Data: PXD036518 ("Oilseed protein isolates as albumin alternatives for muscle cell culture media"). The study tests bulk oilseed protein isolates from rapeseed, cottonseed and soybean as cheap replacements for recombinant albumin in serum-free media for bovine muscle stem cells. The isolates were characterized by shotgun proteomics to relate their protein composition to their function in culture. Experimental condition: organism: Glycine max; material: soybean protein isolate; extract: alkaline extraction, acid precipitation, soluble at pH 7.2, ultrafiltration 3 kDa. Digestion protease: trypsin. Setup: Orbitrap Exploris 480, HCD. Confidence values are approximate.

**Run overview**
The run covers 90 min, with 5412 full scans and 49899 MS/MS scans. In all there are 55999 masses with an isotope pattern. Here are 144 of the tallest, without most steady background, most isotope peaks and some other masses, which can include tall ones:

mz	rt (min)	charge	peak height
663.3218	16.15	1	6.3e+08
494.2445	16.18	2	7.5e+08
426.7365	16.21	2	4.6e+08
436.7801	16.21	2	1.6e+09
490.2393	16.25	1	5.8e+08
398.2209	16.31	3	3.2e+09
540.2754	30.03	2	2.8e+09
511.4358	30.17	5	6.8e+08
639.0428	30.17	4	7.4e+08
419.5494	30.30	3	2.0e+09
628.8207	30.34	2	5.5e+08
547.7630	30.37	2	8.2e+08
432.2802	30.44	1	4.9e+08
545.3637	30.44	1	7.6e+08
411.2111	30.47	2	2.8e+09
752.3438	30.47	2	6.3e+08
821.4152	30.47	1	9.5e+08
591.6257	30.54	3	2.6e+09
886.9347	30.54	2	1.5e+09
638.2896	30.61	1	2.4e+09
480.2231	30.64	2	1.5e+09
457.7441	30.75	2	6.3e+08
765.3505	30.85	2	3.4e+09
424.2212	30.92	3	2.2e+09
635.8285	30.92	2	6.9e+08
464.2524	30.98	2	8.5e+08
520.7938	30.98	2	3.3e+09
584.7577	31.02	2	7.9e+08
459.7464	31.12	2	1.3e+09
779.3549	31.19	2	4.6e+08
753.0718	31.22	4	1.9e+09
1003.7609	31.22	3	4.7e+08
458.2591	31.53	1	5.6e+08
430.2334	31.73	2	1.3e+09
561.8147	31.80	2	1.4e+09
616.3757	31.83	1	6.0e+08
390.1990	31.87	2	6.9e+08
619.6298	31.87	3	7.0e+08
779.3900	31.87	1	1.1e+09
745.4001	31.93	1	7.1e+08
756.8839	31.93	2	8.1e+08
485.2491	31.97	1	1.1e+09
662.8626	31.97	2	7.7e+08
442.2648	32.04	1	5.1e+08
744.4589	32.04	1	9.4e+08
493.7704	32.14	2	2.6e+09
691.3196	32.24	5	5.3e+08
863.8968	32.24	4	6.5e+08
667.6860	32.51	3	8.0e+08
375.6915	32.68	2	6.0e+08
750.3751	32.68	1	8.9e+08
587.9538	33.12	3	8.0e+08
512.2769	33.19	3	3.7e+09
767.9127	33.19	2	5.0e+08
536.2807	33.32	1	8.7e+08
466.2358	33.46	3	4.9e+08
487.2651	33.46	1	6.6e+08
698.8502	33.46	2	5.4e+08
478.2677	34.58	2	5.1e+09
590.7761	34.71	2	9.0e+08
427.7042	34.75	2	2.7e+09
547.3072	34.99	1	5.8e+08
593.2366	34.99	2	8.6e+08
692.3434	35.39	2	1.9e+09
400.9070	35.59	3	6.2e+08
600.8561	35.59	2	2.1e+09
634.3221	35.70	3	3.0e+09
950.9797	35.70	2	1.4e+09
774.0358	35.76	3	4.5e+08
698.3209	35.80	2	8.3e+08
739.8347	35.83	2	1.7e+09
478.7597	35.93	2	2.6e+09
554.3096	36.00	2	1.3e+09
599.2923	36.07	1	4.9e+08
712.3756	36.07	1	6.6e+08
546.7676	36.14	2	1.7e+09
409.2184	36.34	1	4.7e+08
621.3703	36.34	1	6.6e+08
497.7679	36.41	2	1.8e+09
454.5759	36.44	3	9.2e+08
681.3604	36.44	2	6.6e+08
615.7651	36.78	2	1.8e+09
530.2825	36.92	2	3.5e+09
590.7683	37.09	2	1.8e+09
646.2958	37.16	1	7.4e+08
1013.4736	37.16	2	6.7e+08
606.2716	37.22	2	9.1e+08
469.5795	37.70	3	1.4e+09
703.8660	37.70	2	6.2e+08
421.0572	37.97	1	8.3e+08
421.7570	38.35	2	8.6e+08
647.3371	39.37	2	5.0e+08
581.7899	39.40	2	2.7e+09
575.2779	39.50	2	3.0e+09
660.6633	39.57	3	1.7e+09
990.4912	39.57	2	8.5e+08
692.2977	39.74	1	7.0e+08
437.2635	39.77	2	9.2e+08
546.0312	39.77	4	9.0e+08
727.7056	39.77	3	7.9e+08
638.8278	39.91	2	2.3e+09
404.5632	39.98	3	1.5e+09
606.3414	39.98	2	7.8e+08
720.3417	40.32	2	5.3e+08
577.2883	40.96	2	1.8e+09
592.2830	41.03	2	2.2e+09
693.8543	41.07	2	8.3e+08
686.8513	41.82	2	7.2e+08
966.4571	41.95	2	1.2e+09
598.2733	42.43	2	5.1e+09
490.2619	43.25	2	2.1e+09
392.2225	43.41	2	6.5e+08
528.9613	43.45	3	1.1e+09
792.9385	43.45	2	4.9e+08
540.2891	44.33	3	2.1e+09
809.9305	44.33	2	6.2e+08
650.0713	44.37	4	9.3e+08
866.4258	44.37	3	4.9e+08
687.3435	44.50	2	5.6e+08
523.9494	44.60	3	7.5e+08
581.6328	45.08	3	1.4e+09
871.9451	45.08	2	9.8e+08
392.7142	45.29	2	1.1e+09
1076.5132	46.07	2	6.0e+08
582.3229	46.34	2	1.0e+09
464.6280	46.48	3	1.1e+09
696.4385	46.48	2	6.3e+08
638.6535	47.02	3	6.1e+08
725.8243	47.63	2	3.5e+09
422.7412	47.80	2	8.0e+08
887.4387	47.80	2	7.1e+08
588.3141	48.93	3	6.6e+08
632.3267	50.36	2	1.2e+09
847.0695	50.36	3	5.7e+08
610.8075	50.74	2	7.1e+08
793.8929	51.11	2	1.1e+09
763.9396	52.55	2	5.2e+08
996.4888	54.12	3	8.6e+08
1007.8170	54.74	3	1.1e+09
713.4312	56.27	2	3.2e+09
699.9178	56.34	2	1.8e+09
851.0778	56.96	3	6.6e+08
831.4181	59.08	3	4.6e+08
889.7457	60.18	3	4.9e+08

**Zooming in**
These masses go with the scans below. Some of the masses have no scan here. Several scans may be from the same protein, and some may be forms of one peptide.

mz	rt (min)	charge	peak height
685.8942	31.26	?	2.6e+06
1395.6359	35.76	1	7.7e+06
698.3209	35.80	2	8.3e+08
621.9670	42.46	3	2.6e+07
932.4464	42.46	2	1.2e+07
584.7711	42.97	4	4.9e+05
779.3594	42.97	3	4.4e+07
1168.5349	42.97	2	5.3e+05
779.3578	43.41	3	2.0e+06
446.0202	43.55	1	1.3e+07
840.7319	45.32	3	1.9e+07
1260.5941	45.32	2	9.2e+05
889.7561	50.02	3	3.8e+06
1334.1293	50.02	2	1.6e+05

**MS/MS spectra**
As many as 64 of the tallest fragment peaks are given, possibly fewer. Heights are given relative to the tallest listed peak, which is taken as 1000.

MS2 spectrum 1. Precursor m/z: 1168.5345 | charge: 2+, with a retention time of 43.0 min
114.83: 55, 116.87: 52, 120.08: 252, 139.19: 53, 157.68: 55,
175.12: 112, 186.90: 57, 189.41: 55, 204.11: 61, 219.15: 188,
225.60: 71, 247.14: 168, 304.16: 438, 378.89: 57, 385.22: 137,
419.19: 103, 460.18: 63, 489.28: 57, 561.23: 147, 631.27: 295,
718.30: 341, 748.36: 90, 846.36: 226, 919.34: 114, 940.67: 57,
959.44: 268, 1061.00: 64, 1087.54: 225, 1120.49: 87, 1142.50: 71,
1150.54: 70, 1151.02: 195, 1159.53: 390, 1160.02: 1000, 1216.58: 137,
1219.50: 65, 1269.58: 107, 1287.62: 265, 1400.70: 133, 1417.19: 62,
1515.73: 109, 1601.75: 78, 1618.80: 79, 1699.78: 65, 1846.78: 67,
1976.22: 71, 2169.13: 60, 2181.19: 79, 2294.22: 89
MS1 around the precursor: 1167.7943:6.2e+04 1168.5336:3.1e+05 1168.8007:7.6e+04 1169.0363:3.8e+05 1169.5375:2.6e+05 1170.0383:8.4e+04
Proposed peptide: QSFNTNEDIAEKLQSPDDER 99%
Fragment matches:
114.83: 55 = ?, 116.87: 52 = ?, 120.08: 252 = imm F, 139.19: 53 = ?, 157.68: 55 = ?,
175.12: 112 = y_1, 186.90: 57 = ?, 189.41: 55 = ?, 204.11: 61 = ?, 219.15: 188 = ?,
225.60: 71 = ?, 247.14: 168 = ?, 304.16: 438 = y_2, 378.89: 57 = ?, 385.22: 137 = ?,
419.19: 103 = y_3, 460.18: 63 = b_4-NH3, 489.28: 57 = ?, 561.23: 147 = b_5-NH3, 631.27: 295 = y_5,
718.30: 341 = y_6, 748.36: 90 = ?, 846.36: 226 = y_7, 919.34: 114 = b_8-NH3, 940.67: 57 = ?,
959.44: 268 = y_8, 1061.00: 64 = y_18^2+, 1087.54: 225 = y_9, 1120.49: 87 = b_10, 1142.50: 71 = ?,
1150.54: 70 = ?, 1151.02: 195 = ?, 1159.53: 390 = precursor-H2O^2+, 1160.02: 1000 = precursor-NH3^2+, 1216.58: 137 = y_10,
1219.50: 65 = ?, 1269.58: 107 = ?, 1287.62: 265 = y_11, 1400.70: 133 = y_12, 1417.19: 62 = ?,
1515.73: 109 = y_13, 1601.75: 78 = b_14-NH3, 1618.80: 79 = ?, 1699.78: 65 = ?, 1846.78: 67 = ?,
1976.22: 71 = ?, 2169.13: 60 = ?, 2181.19: 79 = ?, 2294.22: 89 = ?

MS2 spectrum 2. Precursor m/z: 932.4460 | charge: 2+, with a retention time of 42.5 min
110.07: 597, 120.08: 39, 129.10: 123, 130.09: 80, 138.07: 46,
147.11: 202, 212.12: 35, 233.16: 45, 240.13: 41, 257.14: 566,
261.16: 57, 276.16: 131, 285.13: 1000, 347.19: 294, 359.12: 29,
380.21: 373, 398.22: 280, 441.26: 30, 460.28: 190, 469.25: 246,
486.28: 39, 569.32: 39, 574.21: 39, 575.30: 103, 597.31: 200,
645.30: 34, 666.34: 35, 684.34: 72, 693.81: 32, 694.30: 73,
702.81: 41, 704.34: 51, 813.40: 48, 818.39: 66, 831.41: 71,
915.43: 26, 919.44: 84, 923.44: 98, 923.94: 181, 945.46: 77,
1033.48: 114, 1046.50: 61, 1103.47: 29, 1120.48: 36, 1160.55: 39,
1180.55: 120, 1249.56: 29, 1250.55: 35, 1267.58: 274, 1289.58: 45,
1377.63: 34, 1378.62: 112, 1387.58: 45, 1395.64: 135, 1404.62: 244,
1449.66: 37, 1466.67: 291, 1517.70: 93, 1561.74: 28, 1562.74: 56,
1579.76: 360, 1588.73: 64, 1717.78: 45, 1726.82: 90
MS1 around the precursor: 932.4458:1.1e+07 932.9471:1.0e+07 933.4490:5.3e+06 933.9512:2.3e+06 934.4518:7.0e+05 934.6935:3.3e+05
Proposed peptide: HFLAQSFNTNEDIAEK 99%
Fragment matches:
110.07: 597 = imm H, 120.08: 39 = imm F, 129.10: 123 = y_1-H2O, 130.09: 80 = y_1-NH3, 138.07: 46 = ?,
147.11: 202 = y_1, 212.12: 35 = ?, 233.16: 45 = int FL-CO, 240.13: 41 = ?, 257.14: 566 = a_2,
261.16: 57 = int FL, 276.16: 131 = y_2, 285.13: 1000 = b_2, 347.19: 294 = y_3, 359.12: 29 = int NED,
380.21: 373 = b_3-H2O, 398.22: 280 = b_3, 441.26: 30 = a_4, 460.28: 190 = y_4, 469.25: 246 = b_4,
486.28: 39 = ?, 569.32: 39 = a_5, 574.21: 39 = ?, 575.30: 103 = y_5, 597.31: 200 = b_5,
645.30: 34 = b_11^2+, 666.34: 35 = b_6-H2O, 684.34: 72 = b_6, 693.81: 32 = b_12-H2O^2+, 694.30: 73 = b_12-NH3^2+,
702.81: 41 = b_12^2+, 704.34: 51 = y_6, 813.40: 48 = b_7-H2O, 818.39: 66 = y_7, 831.41: 71 = b_7,
915.43: 26 = ?, 919.44: 84 = y_8, 923.44: 98 = precursor-H2O^2+, 923.94: 181 = precursor-NH3^2+, 945.46: 77 = b_8,
1033.48: 114 = y_9, 1046.50: 61 = b_9, 1103.47: 29 = ?, 1120.48: 36 = ?, 1160.55: 39 = b_10,
1180.55: 120 = y_10, 1249.56: 29 = y_11-H2O, 1250.55: 35 = y_11-NH3, 1267.58: 274 = y_11, 1289.58: 45 = b_11,
1377.63: 34 = y_12-H2O, 1378.62: 112 = y_12-NH3, 1387.58: 45 = b_12-NH3, 1395.64: 135 = y_12, 1404.62: 244 = b_12,
1449.66: 37 = y_13-NH3, 1466.67: 291 = y_13, 1517.70: 93 = b_13, 1561.74: 28 = y_14-H2O, 1562.74: 56 = y_14-NH3,
1579.76: 360 = y_14, 1588.73: 64 = b_14, 1717.78: 45 = b_15, 1726.82: 90 = y_15

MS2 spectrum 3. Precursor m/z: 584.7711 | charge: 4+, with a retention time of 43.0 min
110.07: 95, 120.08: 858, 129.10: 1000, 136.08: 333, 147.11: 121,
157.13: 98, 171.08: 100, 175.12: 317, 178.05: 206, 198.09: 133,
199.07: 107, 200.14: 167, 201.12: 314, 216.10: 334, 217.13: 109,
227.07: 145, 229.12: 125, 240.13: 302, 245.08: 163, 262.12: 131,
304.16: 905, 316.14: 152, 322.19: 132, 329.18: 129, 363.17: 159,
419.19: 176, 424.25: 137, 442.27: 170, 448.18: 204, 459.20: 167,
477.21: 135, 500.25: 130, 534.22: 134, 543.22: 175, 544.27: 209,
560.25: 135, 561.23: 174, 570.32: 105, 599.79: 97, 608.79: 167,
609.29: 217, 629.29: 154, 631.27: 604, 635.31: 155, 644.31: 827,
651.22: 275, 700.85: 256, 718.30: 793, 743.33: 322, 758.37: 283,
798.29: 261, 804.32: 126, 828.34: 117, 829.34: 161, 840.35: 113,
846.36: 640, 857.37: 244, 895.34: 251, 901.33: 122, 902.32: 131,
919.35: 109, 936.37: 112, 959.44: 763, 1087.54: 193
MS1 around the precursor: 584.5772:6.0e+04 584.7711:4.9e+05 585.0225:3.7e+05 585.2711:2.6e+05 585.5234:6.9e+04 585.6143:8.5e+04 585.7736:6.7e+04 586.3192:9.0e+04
Same neutral mass as scan 1, at another charge and at about the same time. Recurring here: that scan's y_1, y_2, y_3, y_5, y_6, y_7, y_8 and y_9.
Proposed peptide: QSFNTNEDIAEKLQSPDDER 99%
Fragment matches:
110.07: 95 = ?, 120.08: 858 = imm F, 129.10: 1000 = ?, 136.08: 333 = ?, 147.11: 121 = ?,
157.13: 98 = ?, 171.08: 100 = ?, 175.12: 317 = y_1, 178.05: 206 = ?, 198.09: 133 = b_2-H2O,
199.07: 107 = b_2-NH3, 200.14: 167 = ?, 201.12: 314 = int DI-CO, 216.10: 334 = b_2, 217.13: 109 = ?,
227.07: 145 = int ED-H2O, 229.12: 125 = int DI, 240.13: 302 = ?, 245.08: 163 = int ED, 262.12: 131 = int FN,
304.16: 905 = y_2, 316.14: 152 = y_5^2+, 322.19: 132 = ?, 329.18: 129 = int AEK, 363.17: 159 = b_3,
419.19: 176 = y_3, 424.25: 137 = ?, 442.27: 170 = int IAEK, 448.18: 204 = ?, 459.20: 167 = b_4-H2O,
477.21: 135 = b_4, 500.25: 130 = ?, 534.22: 134 = y_4, 543.22: 175 = ?, 544.27: 209 = y_9^2+,
560.25: 135 = b_5-H2O, 561.23: 174 = b_5-NH3, 570.32: 105 = ?, 599.79: 97 = y_10-H2O^2+, 608.79: 167 = y_10^2+,
609.29: 217 = y_10^2+ M+1, 629.29: 154 = ?, 631.27: 604 = y_5, 635.31: 155 = y_11-H2O^2+, 644.31: 827 = y_11^2+,
651.22: 275 = ?, 700.85: 256 = y_12^2+, 718.30: 793 = y_6, 743.33: 322 = ?, 758.37: 283 = y_13^2+,
798.29: 261 = ?, 804.32: 126 = b_7-NH3, 828.34: 117 = y_7-H2O, 829.34: 161 = ?, 840.35: 113 = ?,
846.36: 640 = y_7, 857.37: 244 = ?, 895.34: 251 = ?, 901.33: 122 = ?, 902.32: 131 = ?,
919.35: 109 = b_8-NH3, 936.37: 112 = b_8, 959.44: 763 = y_8, 1087.54: 193 = y_9

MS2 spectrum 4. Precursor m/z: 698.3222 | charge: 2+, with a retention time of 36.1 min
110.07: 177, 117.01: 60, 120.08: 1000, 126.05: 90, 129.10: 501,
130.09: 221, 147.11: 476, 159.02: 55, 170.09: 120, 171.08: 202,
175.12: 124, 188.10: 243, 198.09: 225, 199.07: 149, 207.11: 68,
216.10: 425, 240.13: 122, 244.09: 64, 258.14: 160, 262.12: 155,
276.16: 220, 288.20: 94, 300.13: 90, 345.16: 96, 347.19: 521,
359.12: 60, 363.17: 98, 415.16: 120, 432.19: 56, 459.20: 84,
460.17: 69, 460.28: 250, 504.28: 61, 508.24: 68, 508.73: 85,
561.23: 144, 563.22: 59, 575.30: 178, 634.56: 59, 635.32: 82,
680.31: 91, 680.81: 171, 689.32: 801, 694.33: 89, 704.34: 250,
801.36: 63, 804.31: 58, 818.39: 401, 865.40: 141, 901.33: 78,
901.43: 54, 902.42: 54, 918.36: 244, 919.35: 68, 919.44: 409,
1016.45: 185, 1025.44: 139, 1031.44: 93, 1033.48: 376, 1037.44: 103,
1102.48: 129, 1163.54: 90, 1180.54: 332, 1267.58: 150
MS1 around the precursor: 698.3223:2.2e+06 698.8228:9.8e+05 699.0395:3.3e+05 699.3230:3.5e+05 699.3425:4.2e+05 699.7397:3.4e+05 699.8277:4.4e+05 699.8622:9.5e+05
Relative to scan 2, this peptide measures about 468.25 Da lighter. Shared peaks include scan 2's y_4, y_5, y_6, y_7, y_8, y_9, y_10 and y_11. Shifted by that mass: scan 2's b_6 to 216.10 (b_2 here), b_7 to 363.17 (b_3 here).
Proposed peptide: QSFNTNEDIAEK 99%
Fragment matches:
110.07: 177 = ?, 117.01: 60 = ?, 120.08: 1000 = imm F, 126.05: 90 = ?, 129.10: 501 = y_1-H2O,
130.09: 221 = y_1-NH3, 147.11: 476 = y_1, 159.02: 55 = ?, 170.09: 120 = ?, 171.08: 202 = ?,
175.12: 124 = ?, 188.10: 243 = a_2, 198.09: 225 = b_2-H2O, 199.07: 149 = b_2-NH3, 207.11: 68 = ?,
216.10: 425 = b_2, 240.13: 122 = ?, 244.09: 64 = int NE, 258.14: 160 = y_2-H2O, 262.12: 155 = int FN,
276.16: 220 = y_2, 288.20: 94 = ?, 300.13: 90 = ?, 345.16: 96 = b_3-H2O, 347.19: 521 = y_3,
359.12: 60 = int NED, 363.17: 98 = b_3, 415.16: 120 = ?, 432.19: 56 = ?, 459.20: 84 = b_4-H2O,
460.17: 69 = ?, 460.28: 250 = y_4, 504.28: 61 = ?, 508.24: 68 = y_9-H2O^2+, 508.73: 85 = y_9-NH3^2+,
561.23: 144 = b_5-NH3, 563.22: 59 = ?, 575.30: 178 = y_5, 634.56: 59 = ?, 635.32: 82 = ?,
680.31: 91 = ?, 680.81: 171 = ?, 689.32: 801 = precursor-H2O^2+, 694.33: 89 = ?, 704.34: 250 = y_6,
801.36: 63 = y_7-NH3, 804.31: 58 = b_7-NH3, 818.39: 401 = y_7, 865.40: 141 = ?, 901.33: 78 = ?,
901.43: 54 = y_8-H2O, 902.42: 54 = ?, 918.36: 244 = b_8-H2O, 919.35: 68 = b_8-NH3, 919.44: 409 = y_8,
1016.45: 185 = y_9-NH3, 1025.44: 139 = ?, 1031.44: 93 = b_9-H2O, 1033.48: 376 = y_9, 1037.44: 103 = ?,
1102.48: 129 = b_10-H2O, 1163.54: 90 = ?, 1180.54: 332 = y_10, 1267.58: 150 = y_11

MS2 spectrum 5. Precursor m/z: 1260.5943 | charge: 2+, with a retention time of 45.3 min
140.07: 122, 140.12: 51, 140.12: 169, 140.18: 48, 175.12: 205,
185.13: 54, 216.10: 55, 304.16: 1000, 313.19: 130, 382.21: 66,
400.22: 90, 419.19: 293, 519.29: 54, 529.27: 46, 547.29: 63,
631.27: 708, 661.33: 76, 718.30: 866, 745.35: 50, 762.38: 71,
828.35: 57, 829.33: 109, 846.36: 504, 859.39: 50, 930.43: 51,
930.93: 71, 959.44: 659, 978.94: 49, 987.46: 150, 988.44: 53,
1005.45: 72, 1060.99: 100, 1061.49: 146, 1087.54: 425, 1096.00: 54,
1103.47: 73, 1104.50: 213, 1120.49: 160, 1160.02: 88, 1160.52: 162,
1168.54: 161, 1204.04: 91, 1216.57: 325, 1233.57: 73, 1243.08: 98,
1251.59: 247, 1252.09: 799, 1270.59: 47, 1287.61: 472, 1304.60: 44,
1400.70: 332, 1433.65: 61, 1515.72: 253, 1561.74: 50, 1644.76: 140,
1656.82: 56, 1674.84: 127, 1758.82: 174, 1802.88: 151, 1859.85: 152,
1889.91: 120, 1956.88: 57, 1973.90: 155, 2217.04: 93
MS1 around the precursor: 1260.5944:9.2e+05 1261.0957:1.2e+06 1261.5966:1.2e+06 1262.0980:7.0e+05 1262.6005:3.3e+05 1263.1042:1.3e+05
Compared with scan 3, the neutral mass is about 184.12 Da heavier. The peaks in common include scan 3's y_1, y_2, y_3, y_5, y_6, y_7, y_8 and y_9. Shifted by that mass: that scan's b_2 to 400.22 (b_4 here), b_3 to 547.29 (b_5 here), b_4 to 661.33 (b_6 here), b_8 to 1120.49 (b_10 here).
Proposed peptide: LAQSFNTNEDIAEKLQSPDDER 99%
Fragment matches:
140.07: 122 = ?, 140.12: 51 = ?, 140.12: 169 = ?, 140.18: 48 = ?, 175.12: 205 = y_1,
185.13: 54 = b_2, 216.10: 55 = int QS, 304.16: 1000 = y_2, 313.19: 130 = b_3, 382.21: 66 = b_4-H2O,
400.22: 90 = b_4, 419.19: 293 = y_3, 519.29: 54 = a_5, 529.27: 46 = b_5-H2O, 547.29: 63 = b_5,
631.27: 708 = y_5, 661.33: 76 = b_6, 718.30: 866 = y_6, 745.35: 50 = b_7-NH3, 762.38: 71 = b_7,
828.35: 57 = y_7-H2O, 829.33: 109 = y_7-NH3, 846.36: 504 = y_7, 859.39: 50 = b_8-NH3, 930.43: 51 = y_16^2+,
930.93: 71 = y_16^2+ M+1, 959.44: 659 = y_8, 978.94: 49 = y_17-NH3^2+, 987.46: 150 = y_17^2+, 988.44: 53 = b_9-NH3,
1005.45: 72 = b_9, 1060.99: 100 = y_18^2+, 1061.49: 146 = y_18^2+ M+1, 1087.54: 425 = y_9, 1096.00: 54 = y_19-NH3^2+,
1103.47: 73 = b_10-NH3, 1104.50: 213 = y_19^2+, 1120.49: 160 = b_10, 1160.02: 88 = y_20-NH3^2+, 1160.52: 162 = y_20-NH3^2+ M+1,
1168.54: 161 = y_20^2+, 1204.04: 91 = y_21^2+, 1216.57: 325 = y_10, 1233.57: 73 = b_11, 1243.08: 98 = ?,
1251.59: 247 = precursor-H2O^2+, 1252.09: 799 = precursor-NH3^2+, 1270.59: 47 = y_11-NH3, 1287.61: 472 = y_11, 1304.60: 44 = b_12,
1400.70: 332 = y_12, 1433.65: 61 = b_13, 1515.72: 253 = y_13, 1561.74: 50 = b_14, 1644.76: 140 = y_14,
1656.82: 56 = b_15-H2O, 1674.84: 127 = b_15, 1758.82: 174 = y_15, 1802.88: 151 = b_16, 1859.85: 152 = y_16,
1889.91: 120 = b_17, 1956.88: 57 = y_17-NH3, 1973.90: 155 = y_17, 2217.04: 93 = b_20

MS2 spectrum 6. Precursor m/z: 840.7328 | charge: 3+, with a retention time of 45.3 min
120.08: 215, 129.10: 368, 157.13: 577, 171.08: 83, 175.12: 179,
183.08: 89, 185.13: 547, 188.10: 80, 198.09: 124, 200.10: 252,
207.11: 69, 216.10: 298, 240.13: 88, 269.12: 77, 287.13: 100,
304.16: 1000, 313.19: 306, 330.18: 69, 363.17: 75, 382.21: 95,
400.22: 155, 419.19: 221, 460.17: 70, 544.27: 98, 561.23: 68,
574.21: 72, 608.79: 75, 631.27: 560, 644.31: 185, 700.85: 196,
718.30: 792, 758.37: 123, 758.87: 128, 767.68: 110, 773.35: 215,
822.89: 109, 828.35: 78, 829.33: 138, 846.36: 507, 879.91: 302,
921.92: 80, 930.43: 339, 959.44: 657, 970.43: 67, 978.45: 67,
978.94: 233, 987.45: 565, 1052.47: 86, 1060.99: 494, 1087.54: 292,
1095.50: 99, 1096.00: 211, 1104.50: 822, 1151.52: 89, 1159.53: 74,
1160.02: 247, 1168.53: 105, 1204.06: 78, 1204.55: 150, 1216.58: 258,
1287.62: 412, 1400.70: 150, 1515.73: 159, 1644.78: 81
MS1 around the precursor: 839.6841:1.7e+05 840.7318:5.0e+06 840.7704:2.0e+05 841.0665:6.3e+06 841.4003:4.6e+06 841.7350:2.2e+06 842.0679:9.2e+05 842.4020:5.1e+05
Same neutral mass as scan 5, in a different charge state and at about the same time. Recurring here: that scan's y_13, y_14, y_16^2+, y_17^2+, y_18^2+, y_19^2+, y_20^2+ and y_21^2+.
Proposed peptide: LAQSFNTNEDIAEKLQSPDDER 99%
Fragment matches:
120.08: 215 = imm F, 129.10: 368 = ?, 157.13: 577 = a_2, 171.08: 83 = ?, 175.12: 179 = y_1,
183.08: 89 = ?, 185.13: 547 = b_2, 188.10: 80 = int QS-CO, 198.09: 124 = int QS-H2O, 200.10: 252 = int AQ,
207.11: 69 = ?, 216.10: 298 = int QS, 240.13: 88 = ?, 269.12: 77 = ?, 287.13: 100 = y_2-NH3,
304.16: 1000 = y_2, 313.19: 306 = b_3, 330.18: 69 = ?, 363.17: 75 = int QSF, 382.21: 95 = b_4-H2O,
400.22: 155 = b_4, 419.19: 221 = y_3, 460.17: 70 = int TNED, 544.27: 98 = y_9^2+, 561.23: 68 = ?,
574.21: 72 = ?, 608.79: 75 = y_10^2+, 631.27: 560 = y_5, 644.31: 185 = y_11^2+, 700.85: 196 = y_12^2+,
718.30: 792 = y_6, 758.37: 123 = y_13^2+, 758.87: 128 = y_13^2+ M+1, 767.68: 110 = ?, 773.35: 215 = ?,
822.89: 109 = y_14^2+, 828.35: 78 = y_7-H2O, 829.33: 138 = y_7-NH3, 846.36: 507 = y_7, 879.91: 302 = y_15^2+,
921.92: 80 = y_16-NH3^2+, 930.43: 339 = y_16^2+, 959.44: 657 = y_8, 970.43: 67 = ?, 978.45: 67 = y_17-H2O^2+,
978.94: 233 = y_17-NH3^2+, 987.45: 565 = y_17^2+, 1052.47: 86 = y_18-NH3^2+, 1060.99: 494 = y_18^2+, 1087.54: 292 = y_9,
1095.50: 99 = y_19-H2O^2+, 1096.00: 211 = y_19-NH3^2+, 1104.50: 822 = y_19^2+, 1151.52: 89 = ?, 1159.53: 74 = y_20-H2O^2+,
1160.02: 247 = y_20-NH3^2+, 1168.53: 105 = y_20^2+, 1204.06: 78 = y_21^2+, 1204.55: 150 = y_21^2+ M+1, 1216.58: 258 = y_10,
1287.62: 412 = y_11, 1400.70: 150 = y_12, 1515.73: 159 = y_13, 1644.78: 81 = y_14

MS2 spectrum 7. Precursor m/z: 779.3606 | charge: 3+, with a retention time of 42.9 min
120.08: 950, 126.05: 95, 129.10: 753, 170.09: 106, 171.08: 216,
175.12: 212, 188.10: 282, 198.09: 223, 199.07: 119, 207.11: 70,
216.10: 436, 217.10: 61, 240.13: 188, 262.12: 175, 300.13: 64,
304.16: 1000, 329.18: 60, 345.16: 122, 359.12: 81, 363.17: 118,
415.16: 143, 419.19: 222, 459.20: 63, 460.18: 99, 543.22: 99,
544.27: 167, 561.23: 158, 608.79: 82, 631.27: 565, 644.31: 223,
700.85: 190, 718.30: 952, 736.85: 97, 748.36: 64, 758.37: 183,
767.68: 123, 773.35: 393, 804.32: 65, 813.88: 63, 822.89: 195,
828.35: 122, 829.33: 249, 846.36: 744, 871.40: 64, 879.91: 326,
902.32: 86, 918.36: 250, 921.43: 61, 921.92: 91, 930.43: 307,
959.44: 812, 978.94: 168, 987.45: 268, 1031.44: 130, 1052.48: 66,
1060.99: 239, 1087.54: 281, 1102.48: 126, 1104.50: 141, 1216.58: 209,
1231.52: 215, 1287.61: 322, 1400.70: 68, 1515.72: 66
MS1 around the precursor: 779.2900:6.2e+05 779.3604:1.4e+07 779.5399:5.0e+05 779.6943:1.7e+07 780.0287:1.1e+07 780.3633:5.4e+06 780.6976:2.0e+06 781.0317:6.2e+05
Same neutral mass as scan 3, in a different charge state and at about the same time. Shared peaks include scan 3's y_7, y_8, y_9, y_9^2+, y_10^2+, y_11^2+, y_12^2+ and y_13^2+.
Proposed peptide: QSFNTNEDIAEKLQSPDDER 99%
Fragment matches:
120.08: 950 = imm F, 126.05: 95 = ?, 129.10: 753 = ?, 170.09: 106 = ?, 171.08: 216 = ?,
175.12: 212 = y_1, 188.10: 282 = a_2, 198.09: 223 = b_2-H2O, 199.07: 119 = b_2-NH3, 207.11: 70 = ?,
216.10: 436 = b_2, 217.10: 61 = ?, 240.13: 188 = ?, 262.12: 175 = int FN, 300.13: 64 = ?,
304.16: 1000 = y_2, 329.18: 60 = int AEK, 345.16: 122 = b_3-H2O, 359.12: 81 = int NED, 363.17: 118 = b_3,
415.16: 143 = ?, 419.19: 222 = y_3, 459.20: 63 = b_4-H2O, 460.18: 99 = ?, 543.22: 99 = ?,
544.27: 167 = y_9^2+, 561.23: 158 = b_5-NH3, 608.79: 82 = y_10^2+, 631.27: 565 = y_5, 644.31: 223 = y_11^2+,
700.85: 190 = y_12^2+, 718.30: 952 = y_6, 736.85: 97 = b_13-H2O^2+, 748.36: 64 = ?, 758.37: 183 = y_13^2+,
767.68: 123 = ?, 773.35: 393 = precursor-H2O^3+, 804.32: 65 = b_7-NH3, 813.88: 63 = y_14-H2O^2+, 822.89: 195 = y_14^2+,
828.35: 122 = y_7-H2O, 829.33: 249 = y_7-NH3, 846.36: 744 = y_7, 871.40: 64 = y_15-NH3^2+, 879.91: 326 = y_15^2+,
902.32: 86 = ?, 918.36: 250 = b_8-H2O, 921.43: 61 = y_16-H2O^2+, 921.92: 91 = y_16-NH3^2+, 930.43: 307 = y_16^2+,
959.44: 812 = y_8, 978.94: 168 = y_17-NH3^2+, 987.45: 268 = y_17^2+, 1031.44: 130 = b_9-H2O, 1052.48: 66 = y_18-NH3^2+,
1060.99: 239 = y_18^2+, 1087.54: 281 = y_9, 1102.48: 126 = b_10-H2O, 1104.50: 141 = y_19^2+, 1216.58: 209 = y_10,
1231.52: 215 = b_11-H2O, 1287.61: 322 = y_11, 1400.70: 68 = y_12, 1515.72: 66 = y_13

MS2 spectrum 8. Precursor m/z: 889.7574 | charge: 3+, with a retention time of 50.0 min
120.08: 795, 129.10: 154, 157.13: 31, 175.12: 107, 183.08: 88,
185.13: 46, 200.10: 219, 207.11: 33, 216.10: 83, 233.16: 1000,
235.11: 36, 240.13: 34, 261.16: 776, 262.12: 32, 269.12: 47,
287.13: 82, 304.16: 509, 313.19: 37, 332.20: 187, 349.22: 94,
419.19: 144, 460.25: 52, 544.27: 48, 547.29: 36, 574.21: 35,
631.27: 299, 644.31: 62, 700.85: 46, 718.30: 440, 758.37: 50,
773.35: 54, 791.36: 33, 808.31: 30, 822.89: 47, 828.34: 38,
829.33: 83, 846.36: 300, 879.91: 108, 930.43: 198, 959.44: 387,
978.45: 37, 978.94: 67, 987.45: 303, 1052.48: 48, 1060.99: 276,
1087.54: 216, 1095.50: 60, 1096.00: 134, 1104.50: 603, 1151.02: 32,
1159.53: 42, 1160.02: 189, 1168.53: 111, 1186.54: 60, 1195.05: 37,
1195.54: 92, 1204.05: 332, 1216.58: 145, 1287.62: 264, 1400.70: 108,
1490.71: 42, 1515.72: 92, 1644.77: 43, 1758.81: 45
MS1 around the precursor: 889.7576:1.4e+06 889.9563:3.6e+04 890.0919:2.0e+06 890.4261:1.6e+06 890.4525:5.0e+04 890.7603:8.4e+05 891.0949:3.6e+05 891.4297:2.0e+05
Compared with scan 6, this peptide measures about 147.07 Da heavier. Recurring here: that scan's y_14^2+, y_15^2+, y_16^2+, y_17^2+, y_18^2+, y_19^2+, y_20^2+ and y_21^2+. Moved by the same mass: that scan's b_2 to 332.20 (b_3 here), b_3 to 460.25 (b_4 here), b_4 to 547.29 (b_5 here).
Proposed peptide: FLAQSFNTNEDIAEKLQSPDDER 99%
Fragment matches:
120.08: 795 = imm F, 129.10: 154 = ?, 157.13: 31 = int LA-CO, 175.12: 107 = y_1, 183.08: 88 = ?,
185.13: 46 = int LA, 200.10: 219 = int AQ, 207.11: 33 = int SF-CO, 216.10: 83 = int QS, 233.16: 1000 = a_2,
235.11: 36 = int SF, 240.13: 34 = ?, 261.16: 776 = b_2, 262.12: 32 = int FN, 269.12: 47 = ?,
287.13: 82 = y_2-NH3, 304.16: 509 = y_2, 313.19: 37 = int LAQ, 332.20: 187 = b_3, 349.22: 94 = ?,
419.19: 144 = y_3, 460.25: 52 = b_4, 544.27: 48 = y_9^2+, 547.29: 36 = b_5, 574.21: 35 = ?,
631.27: 299 = y_5, 644.31: 62 = y_11^2+, 700.85: 46 = y_12^2+, 718.30: 440 = y_6, 758.37: 50 = y_13^2+,
773.35: 54 = ?, 791.36: 33 = ?, 808.31: 30 = ?, 822.89: 47 = y_14^2+, 828.34: 38 = y_7-H2O,
829.33: 83 = y_7-NH3, 846.36: 300 = y_7, 879.91: 108 = y_15^2+, 930.43: 198 = y_16^2+, 959.44: 387 = y_8,
978.45: 37 = y_17-H2O^2+, 978.94: 67 = y_17-NH3^2+, 987.45: 303 = y_17^2+, 1052.48: 48 = y_18-NH3^2+, 1060.99: 276 = y_18^2+,
1087.54: 216 = y_9, 1095.50: 60 = y_19-H2O^2+, 1096.00: 134 = y_19-NH3^2+, 1104.50: 603 = y_19^2+, 1151.02: 32 = ?,
1159.53: 42 = y_20-H2O^2+, 1160.02: 189 = y_20-NH3^2+, 1168.53: 111 = y_20^2+, 1186.54: 60 = ?, 1195.05: 37 = y_21-H2O^2+,
1195.54: 92 = y_21-NH3^2+, 1204.05: 332 = y_21^2+, 1216.58: 145 = y_10, 1287.62: 264 = y_11, 1400.70: 108 = y_12,
1490.71: 42 = ?, 1515.72: 92 = y_13, 1644.77: 43 = y_14, 1758.81: 45 = y_15

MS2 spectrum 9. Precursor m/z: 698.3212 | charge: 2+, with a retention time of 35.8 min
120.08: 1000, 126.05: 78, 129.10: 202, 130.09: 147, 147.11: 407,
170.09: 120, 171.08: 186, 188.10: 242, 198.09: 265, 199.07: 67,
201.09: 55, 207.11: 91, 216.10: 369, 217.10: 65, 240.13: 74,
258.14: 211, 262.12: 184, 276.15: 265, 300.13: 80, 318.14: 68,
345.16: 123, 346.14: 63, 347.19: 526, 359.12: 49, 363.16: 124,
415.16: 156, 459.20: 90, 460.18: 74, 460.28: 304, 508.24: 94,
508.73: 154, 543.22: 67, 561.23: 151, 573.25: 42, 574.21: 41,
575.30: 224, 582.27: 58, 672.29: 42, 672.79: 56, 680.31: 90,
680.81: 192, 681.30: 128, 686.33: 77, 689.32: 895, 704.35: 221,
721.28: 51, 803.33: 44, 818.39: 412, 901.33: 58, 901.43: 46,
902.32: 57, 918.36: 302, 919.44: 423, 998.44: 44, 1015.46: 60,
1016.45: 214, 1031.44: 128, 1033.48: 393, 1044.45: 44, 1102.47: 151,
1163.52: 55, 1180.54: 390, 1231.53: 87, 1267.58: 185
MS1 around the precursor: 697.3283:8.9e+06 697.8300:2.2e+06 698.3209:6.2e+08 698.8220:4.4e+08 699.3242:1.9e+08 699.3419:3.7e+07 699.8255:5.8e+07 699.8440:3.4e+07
The same precursor as scan 4 and at about the same time. Shared peaks include scan 4's y_4, y_5, y_6, y_7, y_8, y_9, y_10 and y_11.
Proposed peptide: QSFNTNEDIAEK 99%
Fragment matches:
120.08: 1000 = imm F, 126.05: 78 = ?, 129.10: 202 = y_1-H2O, 130.09: 147 = y_1-NH3, 147.11: 407 = y_1,
170.09: 120 = ?, 171.08: 186 = ?, 188.10: 242 = a_2, 198.09: 265 = b_2-H2O, 199.07: 67 = b_2-NH3,
201.09: 55 = int AE, 207.11: 91 = ?, 216.10: 369 = b_2, 217.10: 65 = ?, 240.13: 74 = ?,
258.14: 211 = y_2-H2O, 262.12: 184 = int FN, 276.15: 265 = y_2, 300.13: 80 = ?, 318.14: 68 = ?,
345.16: 123 = b_3-H2O, 346.14: 63 = b_3-NH3, 347.19: 526 = y_3, 359.12: 49 = int NED, 363.16: 124 = b_3,
415.16: 156 = ?, 459.20: 90 = b_4-H2O, 460.18: 74 = b_4-NH3, 460.28: 304 = y_4, 508.24: 94 = y_9-H2O^2+,
508.73: 154 = y_9-NH3^2+, 543.22: 67 = ?, 561.23: 151 = b_5-NH3, 573.25: 42 = ?, 574.21: 41 = ?,
575.30: 224 = y_5, 582.27: 58 = y_10-NH3^2+, 672.29: 42 = ?, 672.79: 56 = ?, 680.31: 90 = ?,
680.81: 192 = ?, 681.30: 128 = ?, 686.33: 77 = y_6-H2O, 689.32: 895 = precursor-H2O^2+, 704.35: 221 = y_6,
721.28: 51 = ?, 803.33: 44 = b_7-H2O, 818.39: 412 = y_7, 901.33: 58 = ?, 901.43: 46 = y_8-H2O,
902.32: 57 = ?, 918.36: 302 = b_8-H2O, 919.44: 423 = y_8, 998.44: 44 = ?, 1015.46: 60 = y_9-H2O,
1016.45: 214 = y_9-NH3, 1031.44: 128 = b_9-H2O, 1033.48: 393 = y_9, 1044.45: 44 = ?, 1102.47: 151 = b_10-H2O,
1163.52: 55 = y_10-NH3, 1180.54: 390 = y_10, 1231.53: 87 = b_11-H2O, 1267.58: 185 = y_11

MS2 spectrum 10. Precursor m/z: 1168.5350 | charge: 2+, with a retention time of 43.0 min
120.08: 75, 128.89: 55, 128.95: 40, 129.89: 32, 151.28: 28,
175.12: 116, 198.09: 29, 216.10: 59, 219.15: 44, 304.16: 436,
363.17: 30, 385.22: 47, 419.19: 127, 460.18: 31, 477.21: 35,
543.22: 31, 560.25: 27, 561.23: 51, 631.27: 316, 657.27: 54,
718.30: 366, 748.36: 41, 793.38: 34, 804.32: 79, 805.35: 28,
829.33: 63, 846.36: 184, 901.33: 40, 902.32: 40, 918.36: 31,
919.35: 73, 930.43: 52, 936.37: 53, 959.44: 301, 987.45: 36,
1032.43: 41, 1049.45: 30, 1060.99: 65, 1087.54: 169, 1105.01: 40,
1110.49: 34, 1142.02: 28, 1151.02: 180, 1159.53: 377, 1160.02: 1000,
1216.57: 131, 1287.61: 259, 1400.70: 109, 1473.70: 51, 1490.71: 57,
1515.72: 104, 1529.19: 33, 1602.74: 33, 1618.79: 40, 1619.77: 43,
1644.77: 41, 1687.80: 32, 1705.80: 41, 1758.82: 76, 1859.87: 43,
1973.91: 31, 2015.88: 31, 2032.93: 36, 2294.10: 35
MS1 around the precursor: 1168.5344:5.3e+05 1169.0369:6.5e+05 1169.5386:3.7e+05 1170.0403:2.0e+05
The same neutral mass as scan 3, at another charge and at about the same time. The peaks in common include scan 3's y_1, y_2, y_3, y_5, y_6, y_7, y_8 and y_9.
Proposed peptide: QSFNTNEDIAEKLQSPDDER 99%
Fragment matches:
120.08: 75 = imm F, 128.89: 55 = ?, 128.95: 40 = ?, 129.89: 32 = ?, 151.28: 28 = ?,
175.12: 116 = y_1, 198.09: 29 = b_2-H2O, 216.10: 59 = b_2, 219.15: 44 = ?, 304.16: 436 = y_2,
363.17: 30 = b_3, 385.22: 47 = ?, 419.19: 127 = y_3, 460.18: 31 = b_4-NH3, 477.21: 35 = b_4,
543.22: 31 = ?, 560.25: 27 = b_5-H2O, 561.23: 51 = b_5-NH3, 631.27: 316 = y_5, 657.27: 54 = ?,
718.30: 366 = y_6, 748.36: 41 = ?, 793.38: 34 = ?, 804.32: 79 = b_7-NH3, 805.35: 28 = ?,
829.33: 63 = y_7-NH3, 846.36: 184 = y_7, 901.33: 40 = ?, 902.32: 40 = ?, 918.36: 31 = b_8-H2O,
919.35: 73 = b_8-NH3, 930.43: 52 = y_16^2+, 936.37: 53 = b_8, 959.44: 301 = y_8, 987.45: 36 = y_17^2+,
1032.43: 41 = b_9-NH3, 1049.45: 30 = b_9, 1060.99: 65 = y_18^2+, 1087.54: 169 = y_9, 1105.01: 40 = ?,
1110.49: 34 = ?, 1142.02: 28 = ?, 1151.02: 180 = ?, 1159.53: 377 = precursor-H2O^2+, 1160.02: 1000 = precursor-NH3^2+,
1216.57: 131 = y_10, 1287.61: 259 = y_11, 1400.70: 109 = y_12, 1473.70: 51 = b_13-NH3, 1490.71: 57 = b_13,
1515.72: 104 = y_13, 1529.19: 33 = ?, 1602.74: 33 = ?, 1618.79: 40 = ?, 1619.77: 43 = ?,
1644.77: 41 = y_14, 1687.80: 32 = b_15-H2O, 1705.80: 41 = b_15, 1758.82: 76 = y_15, 1859.87: 43 = y_16,
1973.91: 31 = y_17, 2015.88: 31 = b_18-NH3, 2032.93: 36 = b_18, 2294.10: 35 = ?

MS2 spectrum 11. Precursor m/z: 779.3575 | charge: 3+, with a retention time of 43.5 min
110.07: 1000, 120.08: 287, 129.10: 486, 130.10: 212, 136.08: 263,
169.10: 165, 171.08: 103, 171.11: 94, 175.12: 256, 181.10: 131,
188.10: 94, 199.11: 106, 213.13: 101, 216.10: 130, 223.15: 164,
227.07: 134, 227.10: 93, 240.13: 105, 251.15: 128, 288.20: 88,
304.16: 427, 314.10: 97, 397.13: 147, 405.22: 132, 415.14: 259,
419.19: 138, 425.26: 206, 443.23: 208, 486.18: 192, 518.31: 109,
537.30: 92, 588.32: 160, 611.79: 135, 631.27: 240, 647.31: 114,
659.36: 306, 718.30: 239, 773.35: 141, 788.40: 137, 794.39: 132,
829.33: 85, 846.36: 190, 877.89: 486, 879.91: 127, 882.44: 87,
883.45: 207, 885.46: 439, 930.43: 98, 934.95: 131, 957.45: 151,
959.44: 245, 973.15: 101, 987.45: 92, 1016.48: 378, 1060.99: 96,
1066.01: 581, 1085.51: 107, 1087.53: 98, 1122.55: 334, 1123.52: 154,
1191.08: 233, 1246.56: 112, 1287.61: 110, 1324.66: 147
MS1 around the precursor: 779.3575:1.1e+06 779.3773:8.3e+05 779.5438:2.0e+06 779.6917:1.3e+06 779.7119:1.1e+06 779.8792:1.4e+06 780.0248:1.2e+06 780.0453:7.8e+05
Same neutral mass as scan 1, at another charge and at about the same time. Recurring here: that scan's y_3, y_5, y_6, y_7, y_8, y_9, y_11 and y_18^2+.
Proposed peptide: QSFNTNEDIAEKLQSPDDER 99%
Fragment matches:
110.07: 1000 = ?, 120.08: 287 = imm F, 129.10: 486 = ?, 130.10: 212 = ?, 136.08: 263 = ?,
169.10: 165 = ?, 171.08: 103 = ?, 171.11: 94 = ?, 175.12: 256 = y_1, 181.10: 131 = ?,
188.10: 94 = a_2, 199.11: 106 = ?, 213.13: 101 = ?, 216.10: 130 = b_2, 223.15: 164 = ?,
227.07: 134 = ?, 227.10: 93 = ?, 240.13: 105 = ?, 251.15: 128 = ?, 288.20: 88 = ?,
304.16: 427 = y_2, 314.10: 97 = ?, 397.13: 147 = ?, 405.22: 132 = ?, 415.14: 259 = int SPDD,
419.19: 138 = y_3, 425.26: 206 = ?, 443.23: 208 = ?, 486.18: 192 = ?, 518.31: 109 = ?,
537.30: 92 = ?, 588.32: 160 = ?, 611.79: 135 = ?, 631.27: 240 = y_5, 647.31: 114 = ?,
659.36: 306 = ?, 718.30: 239 = y_6, 773.35: 141 = precursor-H2O^3+, 788.40: 137 = ?, 794.39: 132 = ?,
829.33: 85 = y_7-NH3, 846.36: 190 = y_7, 877.89: 486 = ?, 879.91: 127 = y_15^2+, 882.44: 87 = ?,
883.45: 207 = ?, 885.46: 439 = ?, 930.43: 98 = y_16^2+, 934.95: 131 = ?, 957.45: 151 = ?,
959.44: 245 = y_8, 973.15: 101 = ?, 987.45: 92 = y_17^2+, 1016.48: 378 = ?, 1060.99: 96 = y_18^2+,
1066.01: 581 = ?, 1085.51: 107 = ?, 1087.53: 98 = y_9, 1122.55: 334 = ?, 1123.52: 154 = ?,
1191.08: 233 = ?, 1246.56: 112 = ?, 1287.61: 110 = y_11, 1324.66: 147 = ?

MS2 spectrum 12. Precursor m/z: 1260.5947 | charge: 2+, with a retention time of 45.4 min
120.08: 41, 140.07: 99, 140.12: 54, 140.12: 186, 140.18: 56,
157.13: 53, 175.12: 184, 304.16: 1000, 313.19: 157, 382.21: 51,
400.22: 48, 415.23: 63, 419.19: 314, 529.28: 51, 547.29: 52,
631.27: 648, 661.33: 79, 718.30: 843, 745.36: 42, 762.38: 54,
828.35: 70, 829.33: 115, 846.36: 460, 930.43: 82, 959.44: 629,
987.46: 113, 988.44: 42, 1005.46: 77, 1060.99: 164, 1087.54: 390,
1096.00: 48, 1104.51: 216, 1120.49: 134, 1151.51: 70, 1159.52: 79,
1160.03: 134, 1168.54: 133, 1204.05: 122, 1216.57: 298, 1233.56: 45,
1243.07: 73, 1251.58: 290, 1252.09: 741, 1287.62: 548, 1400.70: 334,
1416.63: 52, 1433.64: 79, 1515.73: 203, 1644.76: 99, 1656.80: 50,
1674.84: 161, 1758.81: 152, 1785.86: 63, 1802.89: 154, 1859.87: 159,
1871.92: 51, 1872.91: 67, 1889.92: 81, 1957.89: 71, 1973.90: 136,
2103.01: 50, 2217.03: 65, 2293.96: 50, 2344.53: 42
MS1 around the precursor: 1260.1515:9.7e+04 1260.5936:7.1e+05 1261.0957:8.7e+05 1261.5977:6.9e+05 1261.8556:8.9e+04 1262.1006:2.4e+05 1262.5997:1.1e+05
The same precursor as scan 5 and at about the same time. Recurring here: scan 5's y_16, y_16^2+, y_17, y_17^2+, y_18^2+, y_19^2+, y_20^2+ and y_21^2+.
Proposed peptide: LAQSFNTNEDIAEKLQSPDDER 99%
Fragment matches:
120.08: 41 = imm F, 140.07: 99 = ?, 140.12: 54 = ?, 140.12: 186 = ?, 140.18: 56 = ?,
157.13: 53 = a_2, 175.12: 184 = y_1, 304.16: 1000 = y_2, 313.19: 157 = b_3, 382.21: 51 = b_4-H2O,
400.22: 48 = b_4, 415.23: 63 = ?, 419.19: 314 = y_3, 529.28: 51 = b_5-H2O, 547.29: 52 = b_5,
631.27: 648 = y_5, 661.33: 79 = b_6, 718.30: 843 = y_6, 745.36: 42 = b_7-NH3, 762.38: 54 = b_7,
828.35: 70 = y_7-H2O, 829.33: 115 = y_7-NH3, 846.36: 460 = y_7, 930.43: 82 = y_16^2+, 959.44: 629 = y_8,
987.46: 113 = y_17^2+, 988.44: 42 = b_9-NH3, 1005.46: 77 = b_9, 1060.99: 164 = y_18^2+, 1087.54: 390 = y_9,
1096.00: 48 = y_19-NH3^2+, 1104.51: 216 = y_19^2+, 1120.49: 134 = b_10, 1151.51: 70 = ?, 1159.52: 79 = y_20-H2O^2+,
1160.03: 134 = y_20-NH3^2+, 1168.54: 133 = y_20^2+, 1204.05: 122 = y_21^2+, 1216.57: 298 = y_10, 1233.56: 45 = ?,
1243.07: 73 = ?, 1251.58: 290 = precursor-H2O^2+, 1252.09: 741 = precursor-NH3^2+, 1287.62: 548 = y_11, 1400.70: 334 = y_12,
1416.63: 52 = b_13-NH3, 1433.64: 79 = b_13, 1515.73: 203 = y_13, 1644.76: 99 = y_14, 1656.80: 50 = ?,
1674.84: 161 = b_15, 1758.81: 152 = y_15, 1785.86: 63 = b_16-NH3, 1802.89: 154 = b_16, 1859.87: 159 = y_16,
1871.92: 51 = b_17-H2O, 1872.91: 67 = b_17-H2O M+1, 1889.92: 81 = b_17, 1957.89: 71 = ?, 1973.90: 136 = y_17,
2103.01: 50 = ?, 2217.03: 65 = b_20, 2293.96: 50 = ?, 2344.53: 42 = ?

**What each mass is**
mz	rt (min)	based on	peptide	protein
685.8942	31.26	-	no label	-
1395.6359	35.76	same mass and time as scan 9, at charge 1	QSFNTNEDIAEK	GY4
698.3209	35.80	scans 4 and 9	QSFNTNEDIAEK	GY4
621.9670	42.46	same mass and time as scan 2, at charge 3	HFLAQSFNTNEDIAEK	GY4
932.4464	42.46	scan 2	HFLAQSFNTNEDIAEK	GY4
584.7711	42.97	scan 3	QSFNTNEDIAEKLQSPDDER	GY4
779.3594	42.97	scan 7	QSFNTNEDIAEKLQSPDDER	GY4
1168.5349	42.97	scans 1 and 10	QSFNTNEDIAEKLQSPDDER	GY4
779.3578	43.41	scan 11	QSFNTNEDIAEKLQSPDDER	GY4
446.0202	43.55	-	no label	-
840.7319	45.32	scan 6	LAQSFNTNEDIAEKLQSPDDER	GY4
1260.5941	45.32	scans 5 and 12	LAQSFNTNEDIAEKLQSPDDER	GY4
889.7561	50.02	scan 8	FLAQSFNTNEDIAEKLQSPDDER	GY4
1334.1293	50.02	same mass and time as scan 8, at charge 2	FLAQSFNTNEDIAEKLQSPDDER	GY4

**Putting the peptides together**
- Scans 1, 2, 3, 4, 5, 6, 7, 8, 9, 10, 11 and 12: 5 peptides of Glycinin G4 (GY4, P02858). These scans cover residues 236-259 of its 563 residues.